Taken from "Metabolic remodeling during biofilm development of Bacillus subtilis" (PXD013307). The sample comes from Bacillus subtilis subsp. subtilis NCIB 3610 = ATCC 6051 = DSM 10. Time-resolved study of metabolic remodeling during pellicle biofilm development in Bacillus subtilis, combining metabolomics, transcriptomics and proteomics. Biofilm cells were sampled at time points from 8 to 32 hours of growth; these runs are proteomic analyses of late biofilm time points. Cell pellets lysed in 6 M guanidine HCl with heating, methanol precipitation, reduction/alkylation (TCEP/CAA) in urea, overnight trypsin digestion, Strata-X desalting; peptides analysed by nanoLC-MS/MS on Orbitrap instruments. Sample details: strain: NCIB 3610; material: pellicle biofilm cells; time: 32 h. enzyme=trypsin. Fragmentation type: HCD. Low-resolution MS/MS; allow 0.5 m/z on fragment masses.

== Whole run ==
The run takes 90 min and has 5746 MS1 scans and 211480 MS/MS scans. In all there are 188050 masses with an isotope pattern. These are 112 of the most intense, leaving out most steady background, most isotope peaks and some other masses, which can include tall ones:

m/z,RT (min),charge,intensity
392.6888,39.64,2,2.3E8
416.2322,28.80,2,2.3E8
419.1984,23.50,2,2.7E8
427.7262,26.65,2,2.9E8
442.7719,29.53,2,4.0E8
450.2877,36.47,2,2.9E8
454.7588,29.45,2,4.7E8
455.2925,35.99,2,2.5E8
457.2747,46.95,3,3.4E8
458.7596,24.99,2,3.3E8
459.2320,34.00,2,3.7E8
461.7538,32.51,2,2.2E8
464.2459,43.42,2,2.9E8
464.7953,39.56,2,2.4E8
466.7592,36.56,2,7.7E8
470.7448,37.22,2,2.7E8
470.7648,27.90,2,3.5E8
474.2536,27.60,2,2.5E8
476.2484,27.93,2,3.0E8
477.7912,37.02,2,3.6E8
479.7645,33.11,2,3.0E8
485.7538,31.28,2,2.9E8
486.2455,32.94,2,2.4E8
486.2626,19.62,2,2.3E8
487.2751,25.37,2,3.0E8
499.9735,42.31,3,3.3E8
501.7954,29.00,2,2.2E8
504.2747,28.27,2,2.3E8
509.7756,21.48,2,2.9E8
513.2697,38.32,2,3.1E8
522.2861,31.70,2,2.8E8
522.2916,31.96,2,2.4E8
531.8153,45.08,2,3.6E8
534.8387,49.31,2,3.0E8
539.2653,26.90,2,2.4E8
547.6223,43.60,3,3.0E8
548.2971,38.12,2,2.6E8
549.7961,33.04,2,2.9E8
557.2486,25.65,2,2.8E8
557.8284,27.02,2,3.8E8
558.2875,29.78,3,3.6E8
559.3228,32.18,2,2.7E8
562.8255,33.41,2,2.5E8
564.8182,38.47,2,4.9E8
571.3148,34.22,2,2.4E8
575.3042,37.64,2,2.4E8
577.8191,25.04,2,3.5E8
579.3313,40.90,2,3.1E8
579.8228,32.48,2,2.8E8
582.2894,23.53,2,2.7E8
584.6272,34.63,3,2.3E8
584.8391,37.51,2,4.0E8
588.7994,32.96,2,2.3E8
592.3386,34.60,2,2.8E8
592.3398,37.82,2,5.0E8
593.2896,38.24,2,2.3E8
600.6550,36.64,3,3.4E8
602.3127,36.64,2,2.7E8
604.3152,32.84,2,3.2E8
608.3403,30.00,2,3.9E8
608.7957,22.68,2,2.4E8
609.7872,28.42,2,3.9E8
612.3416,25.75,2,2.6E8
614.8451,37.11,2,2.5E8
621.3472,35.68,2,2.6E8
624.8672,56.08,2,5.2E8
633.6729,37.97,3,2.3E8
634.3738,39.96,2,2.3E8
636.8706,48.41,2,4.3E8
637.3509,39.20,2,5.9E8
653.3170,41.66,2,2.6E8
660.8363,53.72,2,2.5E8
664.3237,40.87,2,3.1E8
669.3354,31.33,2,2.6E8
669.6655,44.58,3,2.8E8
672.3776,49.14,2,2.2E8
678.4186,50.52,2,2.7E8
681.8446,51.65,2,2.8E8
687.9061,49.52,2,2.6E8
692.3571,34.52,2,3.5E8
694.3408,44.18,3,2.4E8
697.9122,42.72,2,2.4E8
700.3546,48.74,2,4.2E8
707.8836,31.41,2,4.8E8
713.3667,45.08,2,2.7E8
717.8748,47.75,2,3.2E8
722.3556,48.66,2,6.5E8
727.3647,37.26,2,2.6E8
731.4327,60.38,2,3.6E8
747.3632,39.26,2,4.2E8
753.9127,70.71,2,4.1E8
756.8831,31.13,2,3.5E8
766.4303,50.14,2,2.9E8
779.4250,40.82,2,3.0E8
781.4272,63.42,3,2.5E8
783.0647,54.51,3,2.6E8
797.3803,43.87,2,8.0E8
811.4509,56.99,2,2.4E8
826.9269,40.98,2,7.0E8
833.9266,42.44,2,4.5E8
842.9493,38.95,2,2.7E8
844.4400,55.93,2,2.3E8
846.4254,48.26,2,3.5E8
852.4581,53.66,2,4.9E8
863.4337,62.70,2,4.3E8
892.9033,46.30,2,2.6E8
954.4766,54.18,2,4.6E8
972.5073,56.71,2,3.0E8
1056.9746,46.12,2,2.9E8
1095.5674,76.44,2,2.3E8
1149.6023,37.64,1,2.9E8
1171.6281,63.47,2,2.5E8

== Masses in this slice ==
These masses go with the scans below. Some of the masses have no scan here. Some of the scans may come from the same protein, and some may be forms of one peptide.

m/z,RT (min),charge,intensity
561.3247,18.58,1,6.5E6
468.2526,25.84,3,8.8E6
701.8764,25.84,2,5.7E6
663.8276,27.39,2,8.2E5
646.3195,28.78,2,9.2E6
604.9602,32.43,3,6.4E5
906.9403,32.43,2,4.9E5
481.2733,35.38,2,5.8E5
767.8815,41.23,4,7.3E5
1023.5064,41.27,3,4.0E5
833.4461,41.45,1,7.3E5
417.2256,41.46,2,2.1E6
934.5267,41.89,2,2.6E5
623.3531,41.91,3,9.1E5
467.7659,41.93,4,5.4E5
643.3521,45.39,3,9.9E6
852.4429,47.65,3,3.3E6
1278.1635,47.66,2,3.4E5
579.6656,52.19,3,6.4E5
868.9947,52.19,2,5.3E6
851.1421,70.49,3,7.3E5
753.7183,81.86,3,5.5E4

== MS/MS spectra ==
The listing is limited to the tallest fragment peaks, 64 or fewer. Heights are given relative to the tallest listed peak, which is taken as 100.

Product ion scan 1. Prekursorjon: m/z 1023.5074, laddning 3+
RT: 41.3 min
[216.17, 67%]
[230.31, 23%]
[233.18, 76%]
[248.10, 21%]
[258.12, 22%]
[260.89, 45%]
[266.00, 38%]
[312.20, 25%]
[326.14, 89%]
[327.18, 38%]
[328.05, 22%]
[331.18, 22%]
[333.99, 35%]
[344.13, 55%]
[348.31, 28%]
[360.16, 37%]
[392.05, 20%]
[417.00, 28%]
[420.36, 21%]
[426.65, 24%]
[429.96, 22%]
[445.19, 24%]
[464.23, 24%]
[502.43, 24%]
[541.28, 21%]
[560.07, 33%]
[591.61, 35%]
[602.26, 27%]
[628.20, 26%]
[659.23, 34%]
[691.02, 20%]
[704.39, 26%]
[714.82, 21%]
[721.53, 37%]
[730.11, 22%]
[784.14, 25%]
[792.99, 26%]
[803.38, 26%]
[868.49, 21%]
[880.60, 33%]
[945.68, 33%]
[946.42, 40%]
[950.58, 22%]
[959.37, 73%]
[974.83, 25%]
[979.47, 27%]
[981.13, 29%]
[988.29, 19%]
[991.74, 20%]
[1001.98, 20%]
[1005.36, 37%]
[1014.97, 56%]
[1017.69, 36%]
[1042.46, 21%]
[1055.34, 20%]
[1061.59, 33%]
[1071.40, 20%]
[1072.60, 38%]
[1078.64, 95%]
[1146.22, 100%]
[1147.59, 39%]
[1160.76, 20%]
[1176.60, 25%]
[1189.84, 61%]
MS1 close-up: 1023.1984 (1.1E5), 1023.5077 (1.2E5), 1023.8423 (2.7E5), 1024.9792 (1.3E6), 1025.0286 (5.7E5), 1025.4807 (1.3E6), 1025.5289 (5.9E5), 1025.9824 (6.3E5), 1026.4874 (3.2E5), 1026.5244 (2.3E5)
Marked peaks: 1146.22 y21^2, 1078.64 y10, 326.14 b3-H2O, 216.17 b2, 1189.84 y22^2, 344.13 b3, 659.23 y6, 602.26 y5, 258.12 y2-H2O
Rank 1: NTQPYSSPC(cam)AGSIFRNPLPNHAGNLVEK
Assignment confidence: high
Competing matches: none found
Source protein: UDP-N-acetylenolpyruvoylglucosamine reductase (murB, P18579)

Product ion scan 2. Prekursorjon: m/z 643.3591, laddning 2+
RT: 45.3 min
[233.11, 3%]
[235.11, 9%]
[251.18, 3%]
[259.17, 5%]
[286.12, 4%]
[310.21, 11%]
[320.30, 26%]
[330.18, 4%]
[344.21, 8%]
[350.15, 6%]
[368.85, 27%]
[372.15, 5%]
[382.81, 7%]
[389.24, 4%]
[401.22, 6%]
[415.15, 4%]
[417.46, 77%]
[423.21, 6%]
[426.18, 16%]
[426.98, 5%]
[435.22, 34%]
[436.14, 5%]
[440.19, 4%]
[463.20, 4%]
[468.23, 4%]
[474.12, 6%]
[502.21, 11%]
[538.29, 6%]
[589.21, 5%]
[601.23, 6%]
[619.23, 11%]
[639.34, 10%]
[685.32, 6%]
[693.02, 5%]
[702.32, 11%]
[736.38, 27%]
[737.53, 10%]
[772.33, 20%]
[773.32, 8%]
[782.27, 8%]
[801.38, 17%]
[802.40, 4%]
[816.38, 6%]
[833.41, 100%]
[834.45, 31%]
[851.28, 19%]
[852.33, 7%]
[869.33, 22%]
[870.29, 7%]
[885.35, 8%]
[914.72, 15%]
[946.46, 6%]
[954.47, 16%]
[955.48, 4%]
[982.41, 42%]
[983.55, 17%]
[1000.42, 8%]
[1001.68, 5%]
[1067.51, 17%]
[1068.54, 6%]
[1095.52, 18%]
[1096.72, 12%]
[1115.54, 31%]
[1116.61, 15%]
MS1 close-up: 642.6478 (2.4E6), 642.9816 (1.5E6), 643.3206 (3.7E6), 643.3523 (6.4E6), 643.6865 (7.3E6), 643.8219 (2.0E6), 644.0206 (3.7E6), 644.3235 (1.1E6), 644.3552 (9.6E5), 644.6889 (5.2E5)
Marked peaks: 801.38 y7, 914.72 y8, 702.32 y6, 344.21 a4, 401.22 y7^2, 685.32 y6-NH3, 474.12 y4, 259.17 b3, 372.15 b4, 589.21 y5, 802.40 y7+i, 468.23 b5-NH3
Rank 1: GSNLLVLDEGIR
Assignment confidence: moderate
Competing matches: none found
Source protein: UDP-N-acetylenolpyruvoylglucosamine reductase (murB, P18579), if the peptide is right

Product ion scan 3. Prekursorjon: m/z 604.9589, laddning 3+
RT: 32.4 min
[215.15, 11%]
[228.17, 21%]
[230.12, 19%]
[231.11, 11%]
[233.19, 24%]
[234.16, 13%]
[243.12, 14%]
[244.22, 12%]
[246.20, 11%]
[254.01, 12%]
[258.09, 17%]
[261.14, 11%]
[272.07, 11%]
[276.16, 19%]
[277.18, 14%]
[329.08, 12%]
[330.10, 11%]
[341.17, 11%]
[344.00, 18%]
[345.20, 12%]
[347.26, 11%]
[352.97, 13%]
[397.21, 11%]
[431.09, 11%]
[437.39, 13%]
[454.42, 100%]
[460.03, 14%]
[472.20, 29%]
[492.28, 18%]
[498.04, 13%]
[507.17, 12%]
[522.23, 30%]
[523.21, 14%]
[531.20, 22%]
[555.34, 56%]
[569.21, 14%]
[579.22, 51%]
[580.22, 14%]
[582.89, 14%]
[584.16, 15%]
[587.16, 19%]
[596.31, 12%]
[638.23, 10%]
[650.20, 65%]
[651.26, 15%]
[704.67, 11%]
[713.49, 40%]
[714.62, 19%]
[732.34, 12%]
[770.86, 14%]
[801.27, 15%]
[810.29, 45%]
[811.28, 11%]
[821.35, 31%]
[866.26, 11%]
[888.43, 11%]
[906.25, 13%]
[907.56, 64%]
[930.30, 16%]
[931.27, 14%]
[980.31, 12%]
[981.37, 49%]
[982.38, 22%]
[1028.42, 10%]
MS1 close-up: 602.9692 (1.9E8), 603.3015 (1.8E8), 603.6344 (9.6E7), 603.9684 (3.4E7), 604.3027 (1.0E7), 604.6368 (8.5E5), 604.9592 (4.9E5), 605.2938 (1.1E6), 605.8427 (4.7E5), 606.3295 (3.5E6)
Marked peaks: 454.42 y8^2, 650.20 y6, 907.56 y8, 579.22 y5, 810.29 y7, 522.23 y4, 472.20 b4, 801.27 b7-H2O, 651.26 y6+i, 523.21 y4+i, 243.12 b2, 580.22 y5+i, 569.21 b5, 906.25 b8, 732.34 b6, 811.28 y7+i, 215.15 a2
Rank 1: KNTQPYSSPC(cam)AGSIFR
Assignment confidence: high
Competing matches: none found
Source protein: UDP-N-acetylenolpyruvoylglucosamine reductase (murB, P18579)

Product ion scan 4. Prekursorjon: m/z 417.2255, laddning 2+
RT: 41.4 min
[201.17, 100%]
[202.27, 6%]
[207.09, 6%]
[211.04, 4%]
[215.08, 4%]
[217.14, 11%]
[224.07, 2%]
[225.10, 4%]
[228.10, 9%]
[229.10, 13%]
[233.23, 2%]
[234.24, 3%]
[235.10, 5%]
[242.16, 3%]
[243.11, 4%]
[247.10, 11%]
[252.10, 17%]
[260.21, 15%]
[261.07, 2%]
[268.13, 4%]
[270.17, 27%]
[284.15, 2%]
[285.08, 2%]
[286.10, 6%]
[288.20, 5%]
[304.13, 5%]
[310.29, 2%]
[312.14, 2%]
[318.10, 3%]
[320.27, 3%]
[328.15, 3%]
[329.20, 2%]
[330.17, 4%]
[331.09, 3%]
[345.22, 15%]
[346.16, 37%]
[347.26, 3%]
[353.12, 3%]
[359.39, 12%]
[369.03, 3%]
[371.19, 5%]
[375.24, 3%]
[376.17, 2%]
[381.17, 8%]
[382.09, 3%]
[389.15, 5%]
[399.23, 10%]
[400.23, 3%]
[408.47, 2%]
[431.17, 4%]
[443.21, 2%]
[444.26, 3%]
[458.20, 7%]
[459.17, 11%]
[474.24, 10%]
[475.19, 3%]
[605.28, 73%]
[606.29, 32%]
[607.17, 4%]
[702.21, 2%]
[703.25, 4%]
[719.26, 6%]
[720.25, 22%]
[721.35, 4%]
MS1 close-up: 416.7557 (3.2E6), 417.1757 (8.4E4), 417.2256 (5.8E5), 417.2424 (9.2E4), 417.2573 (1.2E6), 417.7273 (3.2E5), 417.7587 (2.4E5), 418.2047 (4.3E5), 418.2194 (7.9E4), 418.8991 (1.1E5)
Marked peaks: 201.17 a2, 605.28 y5, 606.29 y5+i, 260.21 y2, 229.10 b2, 359.39 y3, 474.24 y4, 243.11 y2-NH3, 211.04 b2-H2O, 475.19 b4, 242.16 y2-H2O
Rank 1: DIMDVIK
Assignment confidence: high
Competing matches: none found
Source protein: UDP-N-acetylenolpyruvoylglucosamine reductase (murB, P18579)

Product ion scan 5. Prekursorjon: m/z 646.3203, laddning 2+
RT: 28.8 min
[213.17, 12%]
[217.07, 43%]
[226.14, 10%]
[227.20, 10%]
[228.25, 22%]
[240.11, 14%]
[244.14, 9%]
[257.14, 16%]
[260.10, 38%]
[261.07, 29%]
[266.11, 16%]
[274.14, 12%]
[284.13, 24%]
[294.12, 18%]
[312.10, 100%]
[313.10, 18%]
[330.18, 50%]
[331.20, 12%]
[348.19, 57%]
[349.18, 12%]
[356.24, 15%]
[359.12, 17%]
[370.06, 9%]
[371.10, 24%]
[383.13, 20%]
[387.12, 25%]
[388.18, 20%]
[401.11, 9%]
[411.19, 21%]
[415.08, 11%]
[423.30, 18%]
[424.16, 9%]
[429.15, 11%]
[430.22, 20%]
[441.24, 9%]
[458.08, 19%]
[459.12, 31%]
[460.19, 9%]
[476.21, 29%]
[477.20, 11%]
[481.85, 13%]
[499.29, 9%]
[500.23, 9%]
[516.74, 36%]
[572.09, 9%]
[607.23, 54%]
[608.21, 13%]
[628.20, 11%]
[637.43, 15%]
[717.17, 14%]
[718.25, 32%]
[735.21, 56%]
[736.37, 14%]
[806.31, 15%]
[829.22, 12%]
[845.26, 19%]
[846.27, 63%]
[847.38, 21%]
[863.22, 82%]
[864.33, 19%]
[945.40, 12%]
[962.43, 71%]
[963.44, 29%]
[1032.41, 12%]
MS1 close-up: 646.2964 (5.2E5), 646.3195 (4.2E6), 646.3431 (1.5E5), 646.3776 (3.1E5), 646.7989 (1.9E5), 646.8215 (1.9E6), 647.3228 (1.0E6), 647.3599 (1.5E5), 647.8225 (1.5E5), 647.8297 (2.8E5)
Marked peaks: 312.10 b3-H2O, 863.22 y7, 962.43 y8, 348.19 y3, 735.21 y6, 607.23 y5, 330.18 b3, 217.07 b2, 718.25 y6-NH3, 476.21 y4, 261.07 y2, 963.44 y8+i, 411.19 b4-H2O, 864.33 y7+i, 637.43 precursor-H2O^2, 736.37 y6+i, 481.85 y8^2, 608.21 y5+i, 945.40 y8-NH3, 429.15 b4, 477.20 y4+i, 244.14 y2-NH3, 401.11 a4
Rank 1: ESIVQQMQSNK
Assignment confidence: very high
Competing matches: none found
Source protein: UDP-N-acetylenolpyruvoylglucosamine reductase (murB, P18579)

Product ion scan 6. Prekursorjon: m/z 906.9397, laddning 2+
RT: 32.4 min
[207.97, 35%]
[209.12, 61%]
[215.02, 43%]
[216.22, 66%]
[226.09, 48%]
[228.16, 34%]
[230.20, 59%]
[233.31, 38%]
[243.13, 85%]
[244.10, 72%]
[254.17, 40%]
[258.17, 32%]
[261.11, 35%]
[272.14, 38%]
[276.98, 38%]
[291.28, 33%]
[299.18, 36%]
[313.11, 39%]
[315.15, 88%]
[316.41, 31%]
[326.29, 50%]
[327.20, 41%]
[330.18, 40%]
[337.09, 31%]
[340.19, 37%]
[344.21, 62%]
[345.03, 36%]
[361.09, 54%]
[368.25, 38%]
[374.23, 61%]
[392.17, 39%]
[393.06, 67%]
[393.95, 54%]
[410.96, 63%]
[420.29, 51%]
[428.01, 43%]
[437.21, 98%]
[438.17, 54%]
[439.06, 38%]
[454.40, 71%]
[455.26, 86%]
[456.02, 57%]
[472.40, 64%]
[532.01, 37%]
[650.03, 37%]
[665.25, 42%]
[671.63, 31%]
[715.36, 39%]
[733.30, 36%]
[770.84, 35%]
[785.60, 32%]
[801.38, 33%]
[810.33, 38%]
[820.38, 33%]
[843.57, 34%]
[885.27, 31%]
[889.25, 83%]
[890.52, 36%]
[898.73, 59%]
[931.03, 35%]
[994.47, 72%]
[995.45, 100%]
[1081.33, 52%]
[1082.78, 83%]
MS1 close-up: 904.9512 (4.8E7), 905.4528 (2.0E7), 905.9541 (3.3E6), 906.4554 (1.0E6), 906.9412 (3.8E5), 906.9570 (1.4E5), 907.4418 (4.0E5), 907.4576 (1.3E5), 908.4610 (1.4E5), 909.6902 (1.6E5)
The same neutral mass as scan 3, in a different charge state and at about the same time. Shared peaks include that scan's b2, y7 and y8^2.
Marked peaks: 455.26 b4-NH3, 243.13 b2, 994.47 y9, 454.40 y8^2, 344.21 b3, 226.09 b2-NH3, 715.36 b6-NH3, 810.33 y7, 801.38 b7-H2O
Rank 1: KNTQPYSSPC(cam)AGSIFR
Assignment confidence: very high
Competing matches: none found
Source protein: UDP-N-acetylenolpyruvoylglucosamine reductase (murB, P18579)

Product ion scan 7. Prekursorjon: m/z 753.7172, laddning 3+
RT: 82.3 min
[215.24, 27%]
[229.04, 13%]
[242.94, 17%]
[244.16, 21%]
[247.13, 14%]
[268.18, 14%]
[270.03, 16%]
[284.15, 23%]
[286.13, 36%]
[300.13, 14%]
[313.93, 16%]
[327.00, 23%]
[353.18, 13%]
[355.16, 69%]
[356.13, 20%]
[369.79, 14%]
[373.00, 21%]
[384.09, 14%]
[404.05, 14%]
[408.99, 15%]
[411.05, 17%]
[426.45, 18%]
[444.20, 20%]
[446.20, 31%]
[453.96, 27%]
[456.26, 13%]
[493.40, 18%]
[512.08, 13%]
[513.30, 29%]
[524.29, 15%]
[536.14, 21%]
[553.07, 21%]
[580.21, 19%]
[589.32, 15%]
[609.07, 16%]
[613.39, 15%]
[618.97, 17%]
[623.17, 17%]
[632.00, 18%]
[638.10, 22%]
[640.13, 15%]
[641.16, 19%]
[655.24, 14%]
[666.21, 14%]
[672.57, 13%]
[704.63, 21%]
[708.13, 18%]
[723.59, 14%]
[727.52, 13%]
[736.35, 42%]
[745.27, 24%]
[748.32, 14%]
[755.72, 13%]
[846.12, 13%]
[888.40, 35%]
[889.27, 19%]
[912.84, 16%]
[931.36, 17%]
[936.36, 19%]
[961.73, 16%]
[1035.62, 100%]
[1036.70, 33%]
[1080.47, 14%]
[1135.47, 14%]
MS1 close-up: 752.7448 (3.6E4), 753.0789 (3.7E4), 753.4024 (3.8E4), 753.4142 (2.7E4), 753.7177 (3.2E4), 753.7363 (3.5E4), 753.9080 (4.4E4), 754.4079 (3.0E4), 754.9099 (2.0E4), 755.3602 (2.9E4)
Marked peaks: none
Rank 1: no reliable match

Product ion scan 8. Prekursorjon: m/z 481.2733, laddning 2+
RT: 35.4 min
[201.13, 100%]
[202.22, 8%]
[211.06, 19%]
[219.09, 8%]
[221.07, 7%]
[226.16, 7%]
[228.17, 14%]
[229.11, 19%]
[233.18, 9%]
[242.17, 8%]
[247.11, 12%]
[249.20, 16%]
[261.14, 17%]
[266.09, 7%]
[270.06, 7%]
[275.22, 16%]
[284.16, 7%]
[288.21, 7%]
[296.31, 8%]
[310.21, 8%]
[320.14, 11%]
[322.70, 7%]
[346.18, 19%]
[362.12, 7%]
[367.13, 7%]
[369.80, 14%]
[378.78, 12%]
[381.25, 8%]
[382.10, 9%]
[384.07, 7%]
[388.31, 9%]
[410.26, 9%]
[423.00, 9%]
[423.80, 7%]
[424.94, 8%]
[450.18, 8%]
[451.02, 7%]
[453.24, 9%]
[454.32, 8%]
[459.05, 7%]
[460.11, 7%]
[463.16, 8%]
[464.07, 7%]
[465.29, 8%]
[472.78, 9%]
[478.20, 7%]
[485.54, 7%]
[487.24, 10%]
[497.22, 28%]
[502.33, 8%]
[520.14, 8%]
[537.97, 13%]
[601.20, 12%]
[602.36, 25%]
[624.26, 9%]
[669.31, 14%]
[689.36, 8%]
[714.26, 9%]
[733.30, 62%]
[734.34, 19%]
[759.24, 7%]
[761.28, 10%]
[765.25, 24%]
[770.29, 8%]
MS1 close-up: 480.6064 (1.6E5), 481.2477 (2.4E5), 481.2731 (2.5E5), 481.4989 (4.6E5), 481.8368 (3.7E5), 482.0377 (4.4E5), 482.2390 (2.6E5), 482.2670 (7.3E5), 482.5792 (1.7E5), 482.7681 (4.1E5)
Compared with scan 4, the neutral mass is about 128.10 Da heavier. Recurring here: scan 4's b2. Shifted by that mass: scan 4's y2 to 388.31 (y3 here), y3 to 487.24 (y4 here), y4 to 602.36 (y5 here), y5 to 733.30 (y6 here).
Marked peaks: 201.13 a2, 733.30 y6, 602.36 y5, 229.11 b2, 211.06 b2-H2O, 734.34 y6+i, 275.22 y2, 669.31 b6-H2O, 487.24 y4, 388.31 y3
Rank 1: DIMDVIKK
Assignment confidence: very high
Competing matches: none found
Source protein: UDP-N-acetylenolpyruvoylglucosamine reductase (murB, P18579)

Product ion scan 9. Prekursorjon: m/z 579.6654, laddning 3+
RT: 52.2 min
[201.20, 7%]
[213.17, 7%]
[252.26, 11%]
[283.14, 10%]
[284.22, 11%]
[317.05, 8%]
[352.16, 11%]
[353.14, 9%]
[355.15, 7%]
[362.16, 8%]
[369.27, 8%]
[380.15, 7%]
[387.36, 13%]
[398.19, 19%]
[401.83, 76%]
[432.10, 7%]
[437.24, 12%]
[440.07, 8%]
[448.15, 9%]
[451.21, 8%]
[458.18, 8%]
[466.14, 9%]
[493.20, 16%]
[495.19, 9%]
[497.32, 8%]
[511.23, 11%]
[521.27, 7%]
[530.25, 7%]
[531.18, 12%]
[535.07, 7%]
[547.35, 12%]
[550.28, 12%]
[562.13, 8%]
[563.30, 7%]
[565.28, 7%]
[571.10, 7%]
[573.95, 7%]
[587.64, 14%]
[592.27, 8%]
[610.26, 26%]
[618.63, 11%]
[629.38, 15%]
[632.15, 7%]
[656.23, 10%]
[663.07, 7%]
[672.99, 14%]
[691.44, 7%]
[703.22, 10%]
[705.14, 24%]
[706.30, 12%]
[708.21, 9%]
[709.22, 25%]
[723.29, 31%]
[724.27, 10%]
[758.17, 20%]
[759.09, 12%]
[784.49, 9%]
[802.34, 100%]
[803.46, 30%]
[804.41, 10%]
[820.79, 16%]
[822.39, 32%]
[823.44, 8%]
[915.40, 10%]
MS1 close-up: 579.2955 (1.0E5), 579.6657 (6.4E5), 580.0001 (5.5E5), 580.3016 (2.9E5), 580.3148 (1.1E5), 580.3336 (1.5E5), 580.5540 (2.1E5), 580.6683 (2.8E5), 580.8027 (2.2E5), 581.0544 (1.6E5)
Marked peaks: 802.34 y8, 401.83 y8^2, 822.39 b9, 723.29 b8, 803.46 y8+i, 610.26 b7, 493.20 b6-H2O, 531.18 y5, 511.23 b6, 724.27 b8+i, 915.40 y9, 592.27 b7-H2O, 458.18 y9^2, 317.05 y3, 823.44 b9+i, 432.10 y4
Rank 1: IGGPADVLVIPSSVDAVK
Assignment confidence: very high
Competing matches: none found
Source protein: UDP-N-acetylenolpyruvoylglucosamine reductase (murB, P18579)

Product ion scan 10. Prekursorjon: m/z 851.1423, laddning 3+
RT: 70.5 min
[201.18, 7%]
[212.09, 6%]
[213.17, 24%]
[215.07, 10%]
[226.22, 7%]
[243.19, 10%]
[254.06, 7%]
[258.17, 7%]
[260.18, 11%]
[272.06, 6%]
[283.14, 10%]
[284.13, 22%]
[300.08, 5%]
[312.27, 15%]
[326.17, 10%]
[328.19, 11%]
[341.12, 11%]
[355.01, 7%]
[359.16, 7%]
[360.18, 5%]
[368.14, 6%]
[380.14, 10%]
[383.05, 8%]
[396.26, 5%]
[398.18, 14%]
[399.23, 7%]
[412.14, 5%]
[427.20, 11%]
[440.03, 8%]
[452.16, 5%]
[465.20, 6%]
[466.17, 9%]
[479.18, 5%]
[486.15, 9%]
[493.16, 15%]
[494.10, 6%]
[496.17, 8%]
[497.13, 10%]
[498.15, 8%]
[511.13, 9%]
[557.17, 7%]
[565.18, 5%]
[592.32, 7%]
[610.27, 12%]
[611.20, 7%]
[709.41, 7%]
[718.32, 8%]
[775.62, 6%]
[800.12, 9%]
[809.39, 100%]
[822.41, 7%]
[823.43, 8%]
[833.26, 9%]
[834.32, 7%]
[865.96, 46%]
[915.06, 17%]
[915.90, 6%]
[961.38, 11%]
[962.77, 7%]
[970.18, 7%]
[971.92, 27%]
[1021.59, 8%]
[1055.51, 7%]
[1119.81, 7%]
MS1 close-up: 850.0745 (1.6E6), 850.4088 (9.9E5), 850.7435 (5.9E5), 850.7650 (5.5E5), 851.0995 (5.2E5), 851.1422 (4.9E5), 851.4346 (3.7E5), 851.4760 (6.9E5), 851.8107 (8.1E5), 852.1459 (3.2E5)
Against scan 9, the neutral mass is about 814.43 Da heavier. The peaks in common include scan 9's b6, b7 and b9. Moved by the same mass, divided by the ion's charge: scan 9's y8^2 to 809.39 (y15^2 here).
Marked peaks: 809.39 y15^2, 865.96 y16^2, 971.92 y18^2, 915.06 y17^2, 493.16 b6-H2O, 610.27 b7, 341.12 y3-H2O, 961.38 y8, 260.18 y2, 243.19 y2-NH3, 833.26 y7, 511.13 b6, 718.32 y6, 359.16 y3, 822.41 b9, 592.32 b7-H2O, 494.10 b6-H2O+i, 396.26 b5
Rank 1: IGGPADVLVIPSSVDAVKDIMDVIK
Assignment confidence: very high
Competing matches: none found
Source protein: UDP-N-acetylenolpyruvoylglucosamine reductase (murB, P18579)

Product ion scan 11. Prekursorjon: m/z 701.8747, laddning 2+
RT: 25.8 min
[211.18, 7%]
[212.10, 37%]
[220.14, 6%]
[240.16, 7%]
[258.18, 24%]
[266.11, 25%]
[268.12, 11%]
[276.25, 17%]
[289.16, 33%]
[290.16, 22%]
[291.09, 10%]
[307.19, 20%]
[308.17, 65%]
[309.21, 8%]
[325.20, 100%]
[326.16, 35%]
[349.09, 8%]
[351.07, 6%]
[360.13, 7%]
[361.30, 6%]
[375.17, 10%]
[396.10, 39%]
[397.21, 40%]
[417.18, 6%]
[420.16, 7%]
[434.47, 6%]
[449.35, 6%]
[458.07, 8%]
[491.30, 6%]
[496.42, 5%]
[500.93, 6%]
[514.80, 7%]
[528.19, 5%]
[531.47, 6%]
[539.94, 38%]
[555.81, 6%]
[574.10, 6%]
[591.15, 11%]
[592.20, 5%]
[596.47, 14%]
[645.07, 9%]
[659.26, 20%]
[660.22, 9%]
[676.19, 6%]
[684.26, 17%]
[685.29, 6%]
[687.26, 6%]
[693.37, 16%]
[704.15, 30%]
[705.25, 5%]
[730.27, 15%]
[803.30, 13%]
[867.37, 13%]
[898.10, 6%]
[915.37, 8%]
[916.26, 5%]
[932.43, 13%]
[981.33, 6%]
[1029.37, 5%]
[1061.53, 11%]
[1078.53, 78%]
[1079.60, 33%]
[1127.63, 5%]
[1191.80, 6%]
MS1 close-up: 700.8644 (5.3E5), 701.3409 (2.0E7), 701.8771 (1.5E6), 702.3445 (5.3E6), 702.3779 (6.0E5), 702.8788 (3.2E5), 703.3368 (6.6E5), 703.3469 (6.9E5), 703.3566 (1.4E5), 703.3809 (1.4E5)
Marked peaks: 325.20 b3, 1078.53 y10, 308.17 b3-NH3, 539.94 y10^2, 212.10 b2, 1079.60 y10+i, 258.18 y2-H2O, 307.19 b3-H2O, 659.26 y6, 276.25 y2, 730.27 y7, 596.47 y11^2, 867.37 y8, 1061.53 y10-NH3, 375.17 y3, 660.22 y6+i, 645.07 y12^2, 915.37 b9, 491.30 y9^2, 434.47 y8^2, 1191.80 y11, 1127.63 b11, 916.26 b9+i
Rank 1: NPLPNHAGNLVEK
Assignment confidence: very high
Competing matches: none found
Source protein: UDP-N-acetylenolpyruvoylglucosamine reductase (murB, P18579)

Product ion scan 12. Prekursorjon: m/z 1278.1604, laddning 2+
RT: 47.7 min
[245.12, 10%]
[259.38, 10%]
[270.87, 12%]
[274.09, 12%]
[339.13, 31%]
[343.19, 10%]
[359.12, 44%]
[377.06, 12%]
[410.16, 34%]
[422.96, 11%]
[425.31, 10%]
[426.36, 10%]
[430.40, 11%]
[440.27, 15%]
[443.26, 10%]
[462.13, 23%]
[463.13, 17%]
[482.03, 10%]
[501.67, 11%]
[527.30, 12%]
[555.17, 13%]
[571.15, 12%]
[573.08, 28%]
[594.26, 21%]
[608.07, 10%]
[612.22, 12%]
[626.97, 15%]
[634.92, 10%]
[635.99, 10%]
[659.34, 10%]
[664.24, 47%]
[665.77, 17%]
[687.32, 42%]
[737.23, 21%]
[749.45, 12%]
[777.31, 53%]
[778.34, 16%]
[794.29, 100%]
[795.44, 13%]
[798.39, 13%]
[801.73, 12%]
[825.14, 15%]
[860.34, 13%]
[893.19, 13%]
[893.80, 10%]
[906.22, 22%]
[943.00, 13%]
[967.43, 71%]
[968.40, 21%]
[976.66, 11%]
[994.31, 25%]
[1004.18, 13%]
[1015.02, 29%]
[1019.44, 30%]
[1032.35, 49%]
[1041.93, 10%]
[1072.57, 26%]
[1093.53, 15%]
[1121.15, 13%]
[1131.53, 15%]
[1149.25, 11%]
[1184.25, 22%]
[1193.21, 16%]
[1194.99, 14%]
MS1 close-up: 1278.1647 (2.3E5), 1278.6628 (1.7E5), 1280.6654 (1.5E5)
Marked peaks: 794.29 y8, 777.31 b8, 664.24 b7, 1019.44 b10, 1015.02 y19^2, 1072.57 y20^2, 994.31 y10, 906.22 b9, 737.23 y7, 1193.21 y23^2, 778.34 b8+i, 1093.53 y11, 795.44 y8+i, 527.30 b6, 274.09 y2
Rank 1: LGAGLDHLELEGEQVTVGGGYSVVR
Assignment confidence: very high
Competing matches: none found
Source protein: UDP-N-acetylenolpyruvoylglucosamine reductase (murB, P18579)

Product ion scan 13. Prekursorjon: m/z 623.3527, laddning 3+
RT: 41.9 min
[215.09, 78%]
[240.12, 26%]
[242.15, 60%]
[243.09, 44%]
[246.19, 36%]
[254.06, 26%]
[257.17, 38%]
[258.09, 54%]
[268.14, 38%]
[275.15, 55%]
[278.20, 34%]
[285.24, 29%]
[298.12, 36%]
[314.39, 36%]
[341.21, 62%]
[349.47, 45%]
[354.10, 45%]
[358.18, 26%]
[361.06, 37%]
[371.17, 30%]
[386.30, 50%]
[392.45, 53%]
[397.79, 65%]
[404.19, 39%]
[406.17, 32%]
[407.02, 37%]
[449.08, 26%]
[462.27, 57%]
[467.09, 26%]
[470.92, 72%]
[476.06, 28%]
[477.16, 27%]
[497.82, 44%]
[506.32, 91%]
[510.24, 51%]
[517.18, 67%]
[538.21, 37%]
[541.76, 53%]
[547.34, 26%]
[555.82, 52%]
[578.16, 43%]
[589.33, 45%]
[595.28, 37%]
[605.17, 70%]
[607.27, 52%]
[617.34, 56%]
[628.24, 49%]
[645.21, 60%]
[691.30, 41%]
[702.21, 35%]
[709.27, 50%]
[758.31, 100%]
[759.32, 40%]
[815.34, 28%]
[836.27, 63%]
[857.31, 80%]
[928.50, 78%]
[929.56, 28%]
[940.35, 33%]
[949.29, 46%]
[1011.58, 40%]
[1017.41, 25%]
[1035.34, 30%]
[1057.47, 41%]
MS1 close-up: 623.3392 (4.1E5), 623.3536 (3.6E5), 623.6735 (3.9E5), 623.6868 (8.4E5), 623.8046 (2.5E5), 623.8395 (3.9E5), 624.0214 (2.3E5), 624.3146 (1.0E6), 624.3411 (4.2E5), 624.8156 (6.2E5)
Marked peaks: 758.31 y6, 506.32 b9^2, 857.31 y7, 928.50 y8, 470.92 b8^2, 517.18 y4, 645.21 y5, 617.34 precursor-H2O^3, 275.15 y2, 555.82 b10^2, 354.10 a3, 1057.47 y9, 1011.58 b9, 759.32 y6+i, 404.19 y3, 538.21 b5, 940.35 b8, 406.17 b7^2, 285.24 b2, 929.56 y8+i
Rank 1: KRPGVC(cam)LEAVLQLEQK
Assignment confidence: very high
Competing matches: none found
Source protein: UDP-N-acetylenolpyruvoylglucosamine reductase (murB, P18579)

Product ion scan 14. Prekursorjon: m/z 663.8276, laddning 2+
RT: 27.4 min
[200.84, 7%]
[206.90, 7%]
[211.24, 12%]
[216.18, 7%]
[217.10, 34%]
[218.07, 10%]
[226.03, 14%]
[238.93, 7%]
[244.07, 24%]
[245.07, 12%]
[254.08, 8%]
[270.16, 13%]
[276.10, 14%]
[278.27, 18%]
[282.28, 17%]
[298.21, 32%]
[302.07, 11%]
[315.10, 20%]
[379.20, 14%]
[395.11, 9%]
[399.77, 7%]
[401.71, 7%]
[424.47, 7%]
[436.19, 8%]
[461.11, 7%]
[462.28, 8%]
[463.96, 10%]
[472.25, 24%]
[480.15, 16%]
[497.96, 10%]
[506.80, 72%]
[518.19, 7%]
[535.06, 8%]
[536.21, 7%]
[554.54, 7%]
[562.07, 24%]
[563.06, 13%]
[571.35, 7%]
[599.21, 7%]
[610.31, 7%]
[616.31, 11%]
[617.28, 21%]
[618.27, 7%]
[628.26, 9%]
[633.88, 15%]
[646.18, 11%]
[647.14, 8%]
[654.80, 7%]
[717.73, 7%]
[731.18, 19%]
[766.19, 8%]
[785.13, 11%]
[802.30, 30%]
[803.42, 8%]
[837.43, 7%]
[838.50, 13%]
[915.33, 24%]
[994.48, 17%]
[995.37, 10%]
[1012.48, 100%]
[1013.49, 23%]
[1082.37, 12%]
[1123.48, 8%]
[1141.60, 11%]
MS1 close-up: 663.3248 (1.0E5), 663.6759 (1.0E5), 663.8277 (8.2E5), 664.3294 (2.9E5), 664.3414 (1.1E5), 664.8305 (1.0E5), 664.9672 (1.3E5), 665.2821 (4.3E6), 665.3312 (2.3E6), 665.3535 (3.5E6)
Marked peaks: 1012.48 y9, 506.80 y9^2, 298.21 b3-NH3, 802.30 y7, 915.33 y8, 1013.49 y9+i, 617.28 y5, 315.10 b3, 731.18 y6, 278.27 y2, 994.48 y9-H2O, 480.15 y4, 379.20 y3, 1141.60 y10, 995.37 y9-H2O+i, 395.11 b4-NH3, 628.26 y11^2, 803.42 y7+i, 1123.48 y10-H2O, 462.28 y4-H2O, 654.80 precursor-H2O^2, 599.21 y5-H2O, 401.71 y7^2, 618.27 y5+i, 571.35 y10^2
Rank 1: ANEPLANHTTMK
Assignment confidence: very high
Competing matches: none found
Source protein: UDP-N-acetylenolpyruvoylglucosamine reductase (murB, P18579)

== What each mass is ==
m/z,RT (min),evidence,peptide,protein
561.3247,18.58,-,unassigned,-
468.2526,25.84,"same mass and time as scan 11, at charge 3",NPLPNHAGNLVEK,murB
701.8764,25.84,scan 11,NPLPNHAGNLVEK,murB
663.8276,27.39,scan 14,ANEPLANHTTMK,murB
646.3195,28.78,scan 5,ESIVQQMQSNK,murB
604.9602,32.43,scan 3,KNTQPYSSPC(cam)AGSIFR,murB
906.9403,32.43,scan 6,KNTQPYSSPC(cam)AGSIFR,murB
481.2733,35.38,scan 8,DIMDVIKK,murB
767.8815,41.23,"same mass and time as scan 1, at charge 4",NTQPYSSPC(cam)AGSIFRNPLPNHAGNLVEK,murB
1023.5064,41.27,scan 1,NTQPYSSPC(cam)AGSIFRNPLPNHAGNLVEK,murB
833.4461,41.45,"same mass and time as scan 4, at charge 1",DIMDVIK,murB
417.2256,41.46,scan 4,DIMDVIK,murB
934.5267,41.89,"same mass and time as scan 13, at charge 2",KRPGVC(cam)LEAVLQLEQK,murB
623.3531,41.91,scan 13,KRPGVC(cam)LEAVLQLEQK,murB
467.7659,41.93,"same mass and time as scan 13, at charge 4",KRPGVC(cam)LEAVLQLEQK,murB
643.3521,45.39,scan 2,GSNLLVLDEGIR (uncertain),"murB, if the peptide is right"
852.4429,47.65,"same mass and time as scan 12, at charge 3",LGAGLDHLELEGEQVTVGGGYSVVR,murB
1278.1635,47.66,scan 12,LGAGLDHLELEGEQVTVGGGYSVVR,murB
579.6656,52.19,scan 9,IGGPADVLVIPSSVDAVK,murB
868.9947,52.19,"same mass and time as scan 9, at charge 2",IGGPADVLVIPSSVDAVK,murB
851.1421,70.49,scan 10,IGGPADVLVIPSSVDAVKDIMDVIK,murB
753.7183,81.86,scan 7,unassigned,-

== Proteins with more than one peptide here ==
- Scans 1, 3, 4, 5, 6, 8, 9, 10, 11, 12, 13 and 14: 11 peptides of UDP-N-acetylenolpyruvoylglucosamine reductase (murB, P18579). These scans cover residues 18-55, 83-107, 181-196, 199-209 and 213-241 of its 303 residues. Scan 2 may belong here too.